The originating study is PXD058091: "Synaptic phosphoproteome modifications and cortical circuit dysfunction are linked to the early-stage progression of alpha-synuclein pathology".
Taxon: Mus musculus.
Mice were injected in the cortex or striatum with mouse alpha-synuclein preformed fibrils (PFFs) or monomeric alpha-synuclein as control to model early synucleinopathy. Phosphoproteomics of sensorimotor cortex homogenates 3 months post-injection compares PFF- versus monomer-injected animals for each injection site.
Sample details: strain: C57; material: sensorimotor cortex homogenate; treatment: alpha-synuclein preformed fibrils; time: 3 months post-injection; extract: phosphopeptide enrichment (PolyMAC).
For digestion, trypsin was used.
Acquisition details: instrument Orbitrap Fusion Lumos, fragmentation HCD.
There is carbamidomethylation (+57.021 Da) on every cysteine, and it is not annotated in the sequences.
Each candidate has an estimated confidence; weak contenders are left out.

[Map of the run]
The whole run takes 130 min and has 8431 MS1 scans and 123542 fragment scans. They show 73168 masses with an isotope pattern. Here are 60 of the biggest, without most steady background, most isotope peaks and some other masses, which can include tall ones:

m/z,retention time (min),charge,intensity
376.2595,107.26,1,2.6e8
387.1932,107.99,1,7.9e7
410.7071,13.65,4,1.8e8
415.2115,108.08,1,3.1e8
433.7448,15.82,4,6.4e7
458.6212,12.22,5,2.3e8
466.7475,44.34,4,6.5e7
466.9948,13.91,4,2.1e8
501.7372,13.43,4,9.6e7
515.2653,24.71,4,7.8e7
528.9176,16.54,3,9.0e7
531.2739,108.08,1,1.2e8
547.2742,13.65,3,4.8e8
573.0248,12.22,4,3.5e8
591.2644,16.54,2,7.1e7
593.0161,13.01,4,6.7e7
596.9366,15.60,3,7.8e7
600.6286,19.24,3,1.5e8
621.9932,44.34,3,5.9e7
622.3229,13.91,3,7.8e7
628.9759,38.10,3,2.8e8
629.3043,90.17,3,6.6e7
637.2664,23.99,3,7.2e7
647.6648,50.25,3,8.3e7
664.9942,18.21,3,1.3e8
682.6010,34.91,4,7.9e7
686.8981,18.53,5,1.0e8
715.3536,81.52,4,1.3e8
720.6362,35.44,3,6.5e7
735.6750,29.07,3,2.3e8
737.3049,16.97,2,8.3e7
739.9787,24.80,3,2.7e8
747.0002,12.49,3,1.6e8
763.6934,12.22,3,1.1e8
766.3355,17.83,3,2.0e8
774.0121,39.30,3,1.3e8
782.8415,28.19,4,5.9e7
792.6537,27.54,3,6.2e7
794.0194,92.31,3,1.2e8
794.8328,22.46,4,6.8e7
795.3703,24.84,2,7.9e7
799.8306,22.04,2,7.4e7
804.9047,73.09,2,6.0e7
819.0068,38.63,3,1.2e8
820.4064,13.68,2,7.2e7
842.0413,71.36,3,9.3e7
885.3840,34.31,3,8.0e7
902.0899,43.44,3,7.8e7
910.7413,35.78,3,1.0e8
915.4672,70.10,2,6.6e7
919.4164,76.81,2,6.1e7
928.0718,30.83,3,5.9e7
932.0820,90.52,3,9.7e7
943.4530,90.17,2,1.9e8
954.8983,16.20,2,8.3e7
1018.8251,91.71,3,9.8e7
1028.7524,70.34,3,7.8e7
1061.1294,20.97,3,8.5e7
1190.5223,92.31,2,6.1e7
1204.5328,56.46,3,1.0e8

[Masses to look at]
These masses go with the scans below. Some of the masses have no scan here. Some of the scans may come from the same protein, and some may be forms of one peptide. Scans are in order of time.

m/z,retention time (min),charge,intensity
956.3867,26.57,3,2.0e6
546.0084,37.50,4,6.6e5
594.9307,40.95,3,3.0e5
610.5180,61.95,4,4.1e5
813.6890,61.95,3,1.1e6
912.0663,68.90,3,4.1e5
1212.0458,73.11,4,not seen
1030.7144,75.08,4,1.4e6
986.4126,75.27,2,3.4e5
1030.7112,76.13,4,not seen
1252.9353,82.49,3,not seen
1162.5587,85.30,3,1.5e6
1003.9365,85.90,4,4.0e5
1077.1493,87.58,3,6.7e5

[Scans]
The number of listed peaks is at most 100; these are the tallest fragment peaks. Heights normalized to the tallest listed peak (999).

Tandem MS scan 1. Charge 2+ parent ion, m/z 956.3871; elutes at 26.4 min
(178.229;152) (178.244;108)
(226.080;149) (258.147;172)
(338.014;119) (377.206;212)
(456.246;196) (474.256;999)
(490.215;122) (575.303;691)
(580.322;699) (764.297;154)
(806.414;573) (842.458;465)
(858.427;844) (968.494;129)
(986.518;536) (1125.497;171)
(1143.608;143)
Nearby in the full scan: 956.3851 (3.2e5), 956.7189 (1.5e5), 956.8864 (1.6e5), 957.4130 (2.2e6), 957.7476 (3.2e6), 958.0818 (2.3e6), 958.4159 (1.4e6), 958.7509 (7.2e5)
Sequence: SSSSS(+79.97)SS(+79.97)GVGSPAVTPTEK 0.05 or SSSS(+79.97)SSS(+79.97)GVGSPAVTPTEK 0.05 or SSSSS(+79.97)S(+79.97)SGVGSPAVTPTEK 0.05 or SSSS(+79.97)SS(+79.97)SGVGSPAVTPTEK 0.05
Peak labels (best match):
m/z 377.21: y3
m/z 474.26: y4
m/z 575.30: y5
m/z 842.46: y8
m/z 986.52: y10
m/z 258.15: y2-H2O
m/z 456.25: y4-H2O

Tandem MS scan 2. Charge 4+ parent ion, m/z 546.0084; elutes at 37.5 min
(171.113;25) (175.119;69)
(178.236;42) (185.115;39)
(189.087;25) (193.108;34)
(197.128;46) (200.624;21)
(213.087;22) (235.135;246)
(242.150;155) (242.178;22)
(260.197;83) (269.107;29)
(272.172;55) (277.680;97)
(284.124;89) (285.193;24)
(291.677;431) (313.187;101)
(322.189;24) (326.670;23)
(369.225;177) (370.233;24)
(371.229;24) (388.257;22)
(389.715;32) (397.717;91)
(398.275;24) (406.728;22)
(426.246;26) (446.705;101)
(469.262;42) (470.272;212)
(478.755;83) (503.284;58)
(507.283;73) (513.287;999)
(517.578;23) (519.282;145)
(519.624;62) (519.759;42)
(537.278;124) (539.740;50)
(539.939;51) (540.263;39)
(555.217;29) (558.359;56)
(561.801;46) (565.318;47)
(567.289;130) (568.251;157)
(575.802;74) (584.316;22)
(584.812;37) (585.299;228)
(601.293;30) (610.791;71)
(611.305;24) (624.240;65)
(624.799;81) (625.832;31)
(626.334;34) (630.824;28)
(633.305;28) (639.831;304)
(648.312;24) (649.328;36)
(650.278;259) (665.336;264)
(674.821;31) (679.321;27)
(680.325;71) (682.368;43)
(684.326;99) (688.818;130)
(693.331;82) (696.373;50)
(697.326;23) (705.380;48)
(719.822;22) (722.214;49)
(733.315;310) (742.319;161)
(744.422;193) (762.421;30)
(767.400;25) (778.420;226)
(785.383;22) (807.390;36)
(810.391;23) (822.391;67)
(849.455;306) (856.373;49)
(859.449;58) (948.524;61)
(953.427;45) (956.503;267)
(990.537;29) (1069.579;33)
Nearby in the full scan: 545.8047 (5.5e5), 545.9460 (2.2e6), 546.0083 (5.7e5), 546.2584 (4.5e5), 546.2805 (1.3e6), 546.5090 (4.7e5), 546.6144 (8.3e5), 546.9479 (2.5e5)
Sequence: SGGDTHS(+79.97)PPRGLGPSIDTPPR 0.75 or SGGDT(+79.97)HSPPRGLGPSIDTPPR 0.10 or S(+79.97)GGDTHSPPRGLGPSIDTPPR 0.05
Peak labels (best match):
m/z 175.12: y1
m/z 272.17: y2
m/z 369.23: y3
m/z 185.12: y3²⁺
m/z 470.27: y4
m/z 585.30: y5
m/z 555.22: b6
m/z 722.21: b7
m/z 650.28: b13²⁺
m/z 742.32: b15²⁺
m/z 856.37: b17²⁺
m/z 567.29: y5-H2O
m/z 767.40: y7-H2O
m/z 269.11: b6-H2O²⁺
m/z 624.24: b7-H3PO4
m/z 601.29: b13-H3PO4²⁺
m/z 693.33: b15-H3PO4²⁺
m/z 733.32: b15-H2O²⁺
m/z 807.39: b17-H3PO4²⁺
m/z 611.31: int(PSIDTP)
Another precursor seems to contribute: AAVAIQSQFR (2+), giving b3 242.15, b4 313.19, y2 322.19, y4 537.28, y5 665.34, y6 778.42, y7 849.46, y8 948.52

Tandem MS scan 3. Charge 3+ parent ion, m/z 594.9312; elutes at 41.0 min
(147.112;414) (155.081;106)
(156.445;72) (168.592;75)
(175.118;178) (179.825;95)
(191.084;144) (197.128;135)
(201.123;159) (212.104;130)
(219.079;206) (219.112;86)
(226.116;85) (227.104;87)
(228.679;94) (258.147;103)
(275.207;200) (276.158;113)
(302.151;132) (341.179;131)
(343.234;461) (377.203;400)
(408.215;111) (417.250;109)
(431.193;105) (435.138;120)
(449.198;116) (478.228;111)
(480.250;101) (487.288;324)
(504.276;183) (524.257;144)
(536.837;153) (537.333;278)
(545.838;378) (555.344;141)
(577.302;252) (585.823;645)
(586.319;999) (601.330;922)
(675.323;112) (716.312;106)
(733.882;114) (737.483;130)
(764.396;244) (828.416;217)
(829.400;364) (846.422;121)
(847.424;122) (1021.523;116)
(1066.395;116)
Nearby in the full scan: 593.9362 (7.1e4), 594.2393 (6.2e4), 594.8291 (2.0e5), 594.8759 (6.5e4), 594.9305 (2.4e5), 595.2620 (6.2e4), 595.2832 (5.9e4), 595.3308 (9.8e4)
Sequence: M(+15.99)AT(+79.97)FGSAGSINYPDKK 0.45 or M(+15.99)ATFGS(+79.97)AGSINYPDKK 0.40 or M(+15.99)ATFGSAGS(+79.97)INYPDKK 0.05
Peak labels (best match):
m/z 147.11: y1
m/z 275.21: y2
m/z 487.29: y4
m/z 764.40: y6
m/z 1021.52: y9
m/z 219.08: b2
m/z 155.08: b2-CH4SO
m/z 191.08: a2

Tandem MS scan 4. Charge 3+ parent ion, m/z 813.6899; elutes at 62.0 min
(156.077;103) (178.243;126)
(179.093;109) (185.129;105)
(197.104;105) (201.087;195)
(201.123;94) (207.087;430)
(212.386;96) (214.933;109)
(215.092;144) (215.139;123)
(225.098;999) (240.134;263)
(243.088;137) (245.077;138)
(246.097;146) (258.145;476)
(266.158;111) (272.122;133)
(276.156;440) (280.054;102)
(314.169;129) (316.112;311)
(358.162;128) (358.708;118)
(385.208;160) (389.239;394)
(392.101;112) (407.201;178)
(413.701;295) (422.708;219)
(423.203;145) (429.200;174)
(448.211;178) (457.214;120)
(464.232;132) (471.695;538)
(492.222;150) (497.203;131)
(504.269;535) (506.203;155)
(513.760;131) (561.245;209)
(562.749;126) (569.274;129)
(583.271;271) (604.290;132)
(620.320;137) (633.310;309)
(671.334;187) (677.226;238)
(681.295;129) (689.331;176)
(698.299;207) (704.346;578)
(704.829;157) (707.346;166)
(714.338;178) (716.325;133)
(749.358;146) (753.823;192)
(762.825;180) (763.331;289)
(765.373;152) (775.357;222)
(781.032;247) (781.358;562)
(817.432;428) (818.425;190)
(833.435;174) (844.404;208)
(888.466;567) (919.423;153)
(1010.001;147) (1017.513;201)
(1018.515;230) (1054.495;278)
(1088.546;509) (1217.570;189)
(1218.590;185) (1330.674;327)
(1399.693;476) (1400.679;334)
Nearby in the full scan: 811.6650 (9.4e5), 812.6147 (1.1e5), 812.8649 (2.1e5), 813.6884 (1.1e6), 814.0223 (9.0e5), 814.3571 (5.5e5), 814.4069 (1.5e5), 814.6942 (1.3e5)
Sequence: HSS(+79.97)LGDHKS(+79.97)LEAEALAEDIEK 0.90 or HS(+79.97)SLGDHKS(+79.97)LEAEALAEDIEK 0.05
Peak labels (best match):
m/z 276.16: y2
m/z 389.24: y3
m/z 504.27: y4
m/z 633.31: y5
m/z 704.35: y6
m/z 817.43: y7
m/z 888.47: y8
m/z 1017.51: y9
m/z 1088.55: y10
m/z 1330.67: y12
m/z 225.10: b2
m/z 392.10: b3
m/z 677.23: b6
m/z 471.70: b8²⁺
m/z 258.15: y2-H2O
m/z 1399.69: y13-H3PO4
m/z 207.09: b2-H2O
m/z 407.20: b4-H3PO4
m/z 844.40: b8-H3PO4
m/z 422.71: b8-H3PO4²⁺
m/z 506.20: b9-H3PO4²⁺
m/z 562.75: b10-H3PO4²⁺
m/z 762.83: b14-H3PO4²⁺
m/z 197.10: a2
m/z 781.03: parent-H3PO4³⁺
m/z 185.13: int(AL)
m/z 201.09: int(EA)
m/z 245.08: int(ED)
m/z 272.12: int(AEA)
m/z 314.17: int(LEA)
m/z 316.11: int(AED)
m/z 358.16: int(EDI)
m/z 385.21: int(AEAL)
m/z 429.20: int(LAED)
m/z 763.33: b14-H3PO4²⁺ iso1
m/z 1018.52: y9 iso1

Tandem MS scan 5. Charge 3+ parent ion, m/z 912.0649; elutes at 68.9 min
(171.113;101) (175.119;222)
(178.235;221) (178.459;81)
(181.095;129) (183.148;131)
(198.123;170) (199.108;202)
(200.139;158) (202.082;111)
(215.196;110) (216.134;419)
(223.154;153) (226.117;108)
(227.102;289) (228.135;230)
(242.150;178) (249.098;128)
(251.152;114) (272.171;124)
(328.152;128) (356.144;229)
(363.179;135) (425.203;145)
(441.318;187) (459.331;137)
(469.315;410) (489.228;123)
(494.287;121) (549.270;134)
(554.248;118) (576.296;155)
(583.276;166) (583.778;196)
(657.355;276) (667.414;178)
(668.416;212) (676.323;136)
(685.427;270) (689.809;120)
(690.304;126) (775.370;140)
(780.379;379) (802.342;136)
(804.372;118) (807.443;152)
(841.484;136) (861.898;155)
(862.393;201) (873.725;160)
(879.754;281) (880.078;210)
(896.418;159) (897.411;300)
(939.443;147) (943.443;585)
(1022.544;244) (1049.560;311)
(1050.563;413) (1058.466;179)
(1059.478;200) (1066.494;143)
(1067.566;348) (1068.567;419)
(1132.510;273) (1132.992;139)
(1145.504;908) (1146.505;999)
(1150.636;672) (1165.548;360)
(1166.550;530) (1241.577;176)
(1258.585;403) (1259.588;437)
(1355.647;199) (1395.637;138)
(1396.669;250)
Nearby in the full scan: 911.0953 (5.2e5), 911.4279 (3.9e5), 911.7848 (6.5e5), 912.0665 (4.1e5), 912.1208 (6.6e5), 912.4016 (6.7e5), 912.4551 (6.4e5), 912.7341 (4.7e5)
Sequence: AS(+79.97)SKN(+0.98)DLQSPTEHISDYGFGGVMGR 0.65 or AS(+79.97)SKNDLQ(+0.98)SPTEHISDYGFGGVMGR 0.20
Peak labels (best match):
m/z 175.12: y1
m/z 363.18: y3
m/z 576.30: y6
m/z 780.38: y8
m/z 943.44: y9
m/z 1058.47: y10
m/z 1145.50: y11
m/z 1258.59: y12
m/z 1395.64: y13
m/z 861.90: y16²⁺
m/z 804.37: y15-H2O²⁺
m/z 896.42: y17-H2O²⁺
m/z 1132.51: y21-NH3²⁺
m/z 689.81: b13-H3PO4²⁺
m/z 1059.48: b20-H3PO4²⁺
m/z 328.15: int(PTE)
m/z 862.39: y16²⁺ iso1
m/z 1146.51: y11 iso1
m/z 1259.59: y12 iso1

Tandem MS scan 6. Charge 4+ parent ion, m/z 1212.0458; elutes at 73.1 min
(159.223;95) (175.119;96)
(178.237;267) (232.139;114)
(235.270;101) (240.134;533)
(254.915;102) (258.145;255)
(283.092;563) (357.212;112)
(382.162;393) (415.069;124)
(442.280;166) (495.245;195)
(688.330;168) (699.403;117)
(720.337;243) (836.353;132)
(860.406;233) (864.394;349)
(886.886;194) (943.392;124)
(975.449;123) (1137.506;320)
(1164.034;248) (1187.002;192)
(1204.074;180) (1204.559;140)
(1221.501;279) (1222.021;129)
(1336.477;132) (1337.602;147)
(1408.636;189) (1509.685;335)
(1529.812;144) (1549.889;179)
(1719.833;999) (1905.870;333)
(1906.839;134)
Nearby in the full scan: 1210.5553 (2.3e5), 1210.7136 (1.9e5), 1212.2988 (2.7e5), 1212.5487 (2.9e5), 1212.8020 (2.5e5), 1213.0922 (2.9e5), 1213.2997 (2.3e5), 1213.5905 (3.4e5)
Sequence: no reliable match

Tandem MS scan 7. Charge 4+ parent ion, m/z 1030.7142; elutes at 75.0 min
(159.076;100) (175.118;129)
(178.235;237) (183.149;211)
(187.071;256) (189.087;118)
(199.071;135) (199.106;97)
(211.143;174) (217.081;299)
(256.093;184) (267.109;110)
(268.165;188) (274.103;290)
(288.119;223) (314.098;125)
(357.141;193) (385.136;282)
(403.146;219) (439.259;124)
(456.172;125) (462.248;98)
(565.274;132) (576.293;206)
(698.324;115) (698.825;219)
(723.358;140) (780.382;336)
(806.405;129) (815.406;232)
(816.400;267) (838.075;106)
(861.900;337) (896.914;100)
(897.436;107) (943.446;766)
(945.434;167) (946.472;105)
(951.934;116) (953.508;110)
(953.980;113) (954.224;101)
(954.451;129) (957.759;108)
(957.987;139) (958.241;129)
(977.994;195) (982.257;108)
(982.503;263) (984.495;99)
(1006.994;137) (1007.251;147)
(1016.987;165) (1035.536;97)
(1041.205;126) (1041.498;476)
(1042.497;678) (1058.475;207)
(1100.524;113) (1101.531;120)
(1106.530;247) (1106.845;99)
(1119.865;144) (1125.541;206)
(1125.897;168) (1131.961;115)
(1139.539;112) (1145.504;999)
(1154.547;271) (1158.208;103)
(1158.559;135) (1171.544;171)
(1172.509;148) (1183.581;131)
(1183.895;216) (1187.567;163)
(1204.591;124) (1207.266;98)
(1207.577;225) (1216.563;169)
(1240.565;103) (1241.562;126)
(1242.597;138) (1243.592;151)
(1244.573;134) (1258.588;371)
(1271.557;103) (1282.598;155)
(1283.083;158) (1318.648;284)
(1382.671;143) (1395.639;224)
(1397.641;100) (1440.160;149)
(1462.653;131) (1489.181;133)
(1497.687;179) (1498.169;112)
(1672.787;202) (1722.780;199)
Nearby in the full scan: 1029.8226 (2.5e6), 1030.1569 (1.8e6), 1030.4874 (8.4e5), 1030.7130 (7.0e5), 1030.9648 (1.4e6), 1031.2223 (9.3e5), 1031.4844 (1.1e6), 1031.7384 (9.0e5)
Sequence: ADSEASSGPLLDDKASSKNDLQS(+79.97)PTEHISDYGFGGVMGR isolated at M+1 0.55 or ADSEASSGPLLDDKASSKN(+0.98)DLQS(+79.97)PTEHISDYGFGGVMGR 0.15 or ADSEASSGPLLDDKASS(+79.97)KNDLQSPTEHISDYGFGGVMGR isolated at M+1 0.10 or ADSEASSGPLLDDKAS(+79.97)SKNDLQSPTEHISDYGFGGVMGR isolated at M+1 0.05
Peak labels (best match):
m/z 175.12: y1
m/z 462.25: y4
m/z 576.29: y6
m/z 723.36: y7
m/z 780.38: y8
m/z 943.45: y9
m/z 1058.48: y10
m/z 1145.50: y11
m/z 1258.59: y12
m/z 1395.64: y13
m/z 698.32: y13²⁺
m/z 1722.78: y16
m/z 861.90: y16²⁺
m/z 1244.57: y22²⁺
m/z 954.45: y26³⁺
m/z 1106.53: y30³⁺
m/z 1282.60: y36³⁺
m/z 187.07: b2
m/z 274.10: b3
m/z 403.15: b4
m/z 1240.57: y12-H2O
m/z 1241.56: y12-NH3
m/z 1016.99: y19-H3PO4²⁺
m/z 256.09: b3-H2O
m/z 385.14: b4-H2O
m/z 456.17: b5-H2O
m/z 1042.50: b21-H2O²⁺
m/z 159.08: a2
m/z 268.17: int(GPL)
m/z 288.12: int(SEA)
m/z 698.83: y13²⁺ iso1

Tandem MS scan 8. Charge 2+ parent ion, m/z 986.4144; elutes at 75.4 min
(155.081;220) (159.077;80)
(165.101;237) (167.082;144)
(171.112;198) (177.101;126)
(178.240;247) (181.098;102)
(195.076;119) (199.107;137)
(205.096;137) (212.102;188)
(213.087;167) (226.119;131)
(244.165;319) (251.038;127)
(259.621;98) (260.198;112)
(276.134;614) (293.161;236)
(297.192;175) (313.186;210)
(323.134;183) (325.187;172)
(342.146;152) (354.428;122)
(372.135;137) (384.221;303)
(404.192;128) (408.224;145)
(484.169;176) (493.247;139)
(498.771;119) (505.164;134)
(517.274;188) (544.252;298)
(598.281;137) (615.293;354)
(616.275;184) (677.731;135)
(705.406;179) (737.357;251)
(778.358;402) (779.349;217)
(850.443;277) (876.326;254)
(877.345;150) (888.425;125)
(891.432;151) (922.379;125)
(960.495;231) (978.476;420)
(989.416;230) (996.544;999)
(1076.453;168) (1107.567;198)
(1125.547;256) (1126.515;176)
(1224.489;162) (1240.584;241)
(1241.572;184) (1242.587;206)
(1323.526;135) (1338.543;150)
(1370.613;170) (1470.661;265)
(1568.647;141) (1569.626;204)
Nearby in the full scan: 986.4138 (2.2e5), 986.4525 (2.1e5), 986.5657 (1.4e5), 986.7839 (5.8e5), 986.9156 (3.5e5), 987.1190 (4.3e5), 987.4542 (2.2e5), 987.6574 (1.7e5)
Sequence: AGFQTEDFSLYACAS(+79.97)PK 0.99
Peak labels:
m/z 244.17: y2
m/z 876.33: y7
m/z 989.42: y8
m/z 1076.45: y9
m/z 1338.54: y11
m/z 922.38: y15²⁺
m/z 276.13: b3
m/z 404.19: b4
m/z 313.19: y3-H3PO4
m/z 384.22: y4-H3PO4
m/z 544.25: y5-H3PO4
m/z 615.29: y6-H3PO4
m/z 778.36: y7-H3PO4
m/z 891.43: y8-H3PO4
m/z 978.48: y9-H3PO4
m/z 1125.55: y10-H3PO4
m/z 1470.66: y13-H3PO4
m/z 616.28: b6-H2O

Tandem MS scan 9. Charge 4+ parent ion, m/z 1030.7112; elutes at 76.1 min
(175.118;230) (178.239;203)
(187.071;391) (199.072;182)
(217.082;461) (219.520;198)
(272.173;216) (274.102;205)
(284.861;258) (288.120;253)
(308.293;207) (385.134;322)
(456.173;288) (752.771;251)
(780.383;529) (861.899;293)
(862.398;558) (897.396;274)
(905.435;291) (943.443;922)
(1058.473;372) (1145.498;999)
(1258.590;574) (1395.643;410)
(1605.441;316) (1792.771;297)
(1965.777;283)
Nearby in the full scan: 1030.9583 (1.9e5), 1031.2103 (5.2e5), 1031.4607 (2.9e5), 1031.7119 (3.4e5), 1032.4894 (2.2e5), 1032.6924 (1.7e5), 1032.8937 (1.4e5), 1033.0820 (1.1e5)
Sequence: ADSEASSGPLLDDKASSKNDLQS(+79.97)PTEHISDYGFGGVMGR isolated at M+1 0.30 or ADSEASS(+79.97)GPLLDDKASSKNDLQSPTEHISDYGFGGVMGR isolated at M+1 0.20 or ADSEAS(+79.97)SGPLLDDKASSKNDLQSPTEHISDYGFGGVMGR isolated at M+1 0.10 or ADSEASSGPLLDDKASS(+79.97)KNDLQSPTEHISDYGFGGVMGR isolated at M+1 0.10
Peak labels (best match):
m/z 175.12: y1
m/z 780.38: y8
m/z 943.44: y9
m/z 1058.47: y10
m/z 1145.50: y11
m/z 1258.59: y12
m/z 1395.64: y13
m/z 861.90: y16²⁺
m/z 187.07: b2
m/z 274.10: b3
m/z 385.13: b4-H2O
m/z 456.17: b5-H2O
m/z 897.40: b10-H2O
m/z 199.07: int(SE-H2O)
m/z 217.08: int(SE)
m/z 288.12: int(SEA)
m/z 862.40: y16²⁺ iso1

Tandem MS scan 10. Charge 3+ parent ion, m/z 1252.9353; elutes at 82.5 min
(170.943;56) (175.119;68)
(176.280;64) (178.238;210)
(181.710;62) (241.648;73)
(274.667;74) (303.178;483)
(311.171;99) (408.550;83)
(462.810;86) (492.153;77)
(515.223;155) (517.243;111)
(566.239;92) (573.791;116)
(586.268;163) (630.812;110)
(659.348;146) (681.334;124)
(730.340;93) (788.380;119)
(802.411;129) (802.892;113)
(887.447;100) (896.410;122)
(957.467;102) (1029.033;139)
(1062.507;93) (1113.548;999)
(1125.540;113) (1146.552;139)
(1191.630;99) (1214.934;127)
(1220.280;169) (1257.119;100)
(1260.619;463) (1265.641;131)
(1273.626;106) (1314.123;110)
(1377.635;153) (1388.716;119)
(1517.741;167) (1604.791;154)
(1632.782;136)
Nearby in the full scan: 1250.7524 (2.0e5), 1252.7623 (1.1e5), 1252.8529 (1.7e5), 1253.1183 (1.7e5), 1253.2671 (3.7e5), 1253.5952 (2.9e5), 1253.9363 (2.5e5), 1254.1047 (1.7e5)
Sequence: DRSSS(+79.97)APNVHINTIEPVNIDEKFPEVELQDQR 0.50 or DRSS(+79.97)SAPNVHINTIEPVNIDEKFPEVELQDQR 0.25 or DRS(+79.97)SSAPNVHINTIEPVNIDEKFPEVELQDQR 0.25
Peak labels (best match):
m/z 175.12: y1
m/z 303.18: y2
m/z 659.35: y5
m/z 788.38: y6
m/z 887.45: y7
m/z 1113.55: y9
m/z 1260.62: y10
m/z 630.81: y10²⁺
m/z 1388.72: y11
m/z 1517.74: y12
m/z 1632.78: y13
m/z 1257.12: y21²⁺
m/z 566.24: b10²⁺
m/z 515.22: b5-H3PO4
m/z 586.27: b6-H3PO4
m/z 896.41: b9-H3PO4
m/z 517.24: b10-H3PO4²⁺
m/z 1146.55: b11-H3PO4
m/z 573.79: b11-H3PO4²⁺
m/z 681.33: b13-H3PO4²⁺
m/z 957.47: b18-H3PO4²⁺
m/z 1273.63: b23-H3PO4²⁺
m/z 1314.12: b23-NH3²⁺
m/z 1220.28: parent-H3PO4³⁺
m/z 311.17: int(PNV)

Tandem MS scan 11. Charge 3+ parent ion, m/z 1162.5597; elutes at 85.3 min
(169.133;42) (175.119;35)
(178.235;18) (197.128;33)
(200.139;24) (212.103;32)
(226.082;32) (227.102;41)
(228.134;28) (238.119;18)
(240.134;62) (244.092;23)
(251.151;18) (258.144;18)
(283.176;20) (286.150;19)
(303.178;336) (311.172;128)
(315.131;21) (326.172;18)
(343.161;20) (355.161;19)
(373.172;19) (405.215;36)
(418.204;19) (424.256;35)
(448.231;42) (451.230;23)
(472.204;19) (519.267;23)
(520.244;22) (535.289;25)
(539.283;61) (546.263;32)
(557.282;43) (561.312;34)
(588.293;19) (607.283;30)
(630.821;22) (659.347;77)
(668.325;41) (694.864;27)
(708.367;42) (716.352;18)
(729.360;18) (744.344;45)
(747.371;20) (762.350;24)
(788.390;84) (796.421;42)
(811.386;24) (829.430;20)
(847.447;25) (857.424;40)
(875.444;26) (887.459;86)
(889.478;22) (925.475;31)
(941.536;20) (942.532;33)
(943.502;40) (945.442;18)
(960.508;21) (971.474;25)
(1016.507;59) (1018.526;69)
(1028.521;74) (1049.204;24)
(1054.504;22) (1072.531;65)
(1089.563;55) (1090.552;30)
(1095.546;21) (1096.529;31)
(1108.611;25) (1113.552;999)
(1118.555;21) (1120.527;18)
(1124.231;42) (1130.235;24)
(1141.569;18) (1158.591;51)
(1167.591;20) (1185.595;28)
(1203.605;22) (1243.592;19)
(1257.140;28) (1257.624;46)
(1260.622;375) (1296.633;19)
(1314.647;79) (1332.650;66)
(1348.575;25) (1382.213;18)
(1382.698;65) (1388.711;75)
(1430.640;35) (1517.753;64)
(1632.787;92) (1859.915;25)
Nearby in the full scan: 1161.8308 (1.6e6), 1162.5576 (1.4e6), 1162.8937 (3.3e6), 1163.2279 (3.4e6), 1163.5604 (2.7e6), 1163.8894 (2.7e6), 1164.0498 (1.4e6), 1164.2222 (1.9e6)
Sequence: S(+79.97)SSAPNVHINTIEPVNIDEKFPEVELQDQR 0.45 or SSS(+79.97)APNVHINTIEPVNIDEKFPEVELQDQR 0.35 or SS(+79.97)SAPNVHINTIEPVNIDEKFPEVELQDQR 0.20
Peak labels (best match):
m/z 175.12: y1
m/z 303.18: y2
m/z 418.20: y3
m/z 546.26: y4
m/z 659.35: y5
m/z 788.39: y6
m/z 887.46: y7
m/z 1016.51: y8
m/z 1113.55: y9
m/z 557.28: y9²⁺
m/z 1260.62: y10
m/z 630.82: y10²⁺
m/z 1388.71: y11
m/z 694.86: y11²⁺
m/z 1517.75: y12
m/z 1632.79: y13
m/z 1859.92: y15
m/z 1028.52: y17²⁺
m/z 1257.14: y21²⁺
m/z 1382.21: y23²⁺
m/z 1430.64: b13
m/z 286.15: y2-NH3
m/z 1095.55: y9-H2O
m/z 1096.53: y9-NH3
m/z 1243.59: y10-NH3
m/z 971.47: y16-NH3²⁺
m/z 244.09: b3-H3PO4
m/z 315.13: b4-H3PO4
m/z 762.35: b8-H3PO4
m/z 875.44: b9-H3PO4
m/z 1203.61: b12-H3PO4
m/z 1332.65: b13-H3PO4
m/z 169.13: int(PV-CO)
m/z 197.13: int(PV)
m/z 200.14: int(IN-CO)
m/z 212.10: int(PN)
m/z 227.10: int(EP)
m/z 228.13: int(IN)
m/z 240.13: int(EK-H2O)
m/z 251.15: int(HI)
m/z 258.14: int(EK)
m/z 311.17: int(PNV)
m/z 326.17: int(EPV)
m/z 343.16: int(NID)
m/z 355.16: int(DEK-H2O)
m/z 373.17: int(DEK)
m/z 405.22: int(EKF)
m/z 424.26: int(PVNI)
m/z 448.23: int(PNVH)
m/z 472.20: int(NIDE)
m/z 520.24: int(DEKF)
m/z 539.28: int(PVNID)
m/z 561.31: int(PNVHI)
m/z 668.33: int(PVNIDE)

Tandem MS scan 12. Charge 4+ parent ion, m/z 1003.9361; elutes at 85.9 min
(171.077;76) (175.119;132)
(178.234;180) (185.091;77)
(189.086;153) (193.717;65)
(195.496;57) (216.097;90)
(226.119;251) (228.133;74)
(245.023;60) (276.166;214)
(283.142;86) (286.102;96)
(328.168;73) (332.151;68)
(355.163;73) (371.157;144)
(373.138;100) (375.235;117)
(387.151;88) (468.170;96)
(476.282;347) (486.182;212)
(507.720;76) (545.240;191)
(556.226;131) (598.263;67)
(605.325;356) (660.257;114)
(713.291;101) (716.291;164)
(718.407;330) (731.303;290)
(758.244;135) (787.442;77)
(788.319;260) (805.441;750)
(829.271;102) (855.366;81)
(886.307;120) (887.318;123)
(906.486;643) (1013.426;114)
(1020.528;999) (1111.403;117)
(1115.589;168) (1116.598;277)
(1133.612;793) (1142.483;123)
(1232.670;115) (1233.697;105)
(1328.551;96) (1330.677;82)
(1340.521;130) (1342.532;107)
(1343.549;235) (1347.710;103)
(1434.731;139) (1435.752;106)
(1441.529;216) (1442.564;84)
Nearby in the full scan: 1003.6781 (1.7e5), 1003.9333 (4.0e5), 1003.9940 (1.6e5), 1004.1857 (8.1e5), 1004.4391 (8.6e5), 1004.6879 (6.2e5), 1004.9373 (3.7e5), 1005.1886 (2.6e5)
Sequence: KSMS(+79.97)EDAGPQESNPSADDFTSESTSDVLNTSLETVTR 0.50 or KS(+79.97)MSEDAGPQESNPSADDFTSESTSDVLNTSLETVTR 0.50
Peak labels (best match):
m/z 175.12: y1
m/z 276.17: y2
m/z 375.24: y3
m/z 476.28: y4
m/z 605.33: y5
m/z 718.41: y6
m/z 805.44: y7
m/z 906.49: y8
m/z 1020.53: y9
m/z 1133.61: y10
m/z 1232.67: y11
m/z 1347.71: y12
m/z 1434.73: y13
m/z 758.24: b6
m/z 829.27: b7
m/z 886.31: b8
m/z 1111.40: b10
m/z 1441.53: b13
m/z 1116.60: y10-NH3
m/z 1330.68: y12-NH3
m/z 545.24: b5-H3PO4
m/z 660.26: b6-H3PO4
m/z 731.30: b7-H3PO4
m/z 788.32: b8-H3PO4
m/z 1013.43: b10-H3PO4
m/z 1142.48: b11-H3PO4
m/z 1343.55: b13-H3PO4
m/z 171.08: int(TS-H2O)
m/z 185.09: int(PS)
m/z 189.09: int(TS)
m/z 216.10: int(NT)
m/z 226.12: int(PQ)
m/z 228.13: int(LN)
m/z 283.14: int(GPQ)
m/z 355.16: int(PQE)
m/z 371.16: int(PSAD)
m/z 373.14: int(EDAG)
m/z 486.18: int(PSADD)
m/z 887.32: b8 iso1

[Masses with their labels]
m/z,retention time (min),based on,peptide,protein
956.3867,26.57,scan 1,SSSSS(+79.97)SS(+79.97)GVGSPAVTPTEK (only a guess),"Srgap3, if the peptide is right"
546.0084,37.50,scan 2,SGGDTHS(+79.97)PPRGLGPSIDTPPR (site uncertain),Srgap3
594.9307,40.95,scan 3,M(+15.99)AT(+79.97)FGSAGSINYPDKK (site uncertain),Srgap3
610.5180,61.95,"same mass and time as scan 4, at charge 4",HSS(+79.97)LGDHKS(+79.97)LEAEALAEDIEK (site uncertain),Srgap3
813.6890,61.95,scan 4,HSS(+79.97)LGDHKS(+79.97)LEAEALAEDIEK (site uncertain),Srgap3
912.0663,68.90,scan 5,AS(+79.97)SKN(+0.98)DLQSPTEHISDYGFGGVMGR (uncertain),Srgap3
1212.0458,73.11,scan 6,unassigned,-
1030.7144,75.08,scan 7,ADSEASSGPLLDDKASSKNDLQS(+79.97)PTEHISDYGFGGVMGR isolated at M+1 (modification uncertain),Srgap3
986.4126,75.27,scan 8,AGFQTEDFSLYACAS(+79.97)PK,Braf
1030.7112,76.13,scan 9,ADSEASSGPLLDDKASSKNDLQS(+79.97)PTEHISDYGFGGVMGR isolated at M+1 (only a guess),"Srgap3, if the peptide is right"
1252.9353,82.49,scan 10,DRSSS(+79.97)APNVHINTIEPVNIDEKFPEVELQDQR (site uncertain),a variant or close relative of Braf
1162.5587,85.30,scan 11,S(+79.97)SSAPNVHINTIEPVNIDEKFPEVELQDQR (site uncertain),a variant or close relative of Braf
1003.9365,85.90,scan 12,KSMS(+79.97)EDAGPQESNPSADDFTSESTSDVLNTSLETVTR (site uncertain),Avl9
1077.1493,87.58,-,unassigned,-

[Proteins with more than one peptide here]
- Scans 2, 3, 4, 5 and 7: 5 peptides of SLIT-ROBO Rho GTPase-activating protein 3 (Srgap3, Q812A2). These scans cover residues 815-853, 868-888, 914-929 and 946-966 of its 1099 residues. Scans 1 and 9 may belong here too.
- Scans 8, 10 and 11: 3 peptides of Serine/threonine-protein kinase B-raf (Braf, P28028) or of its close relatives.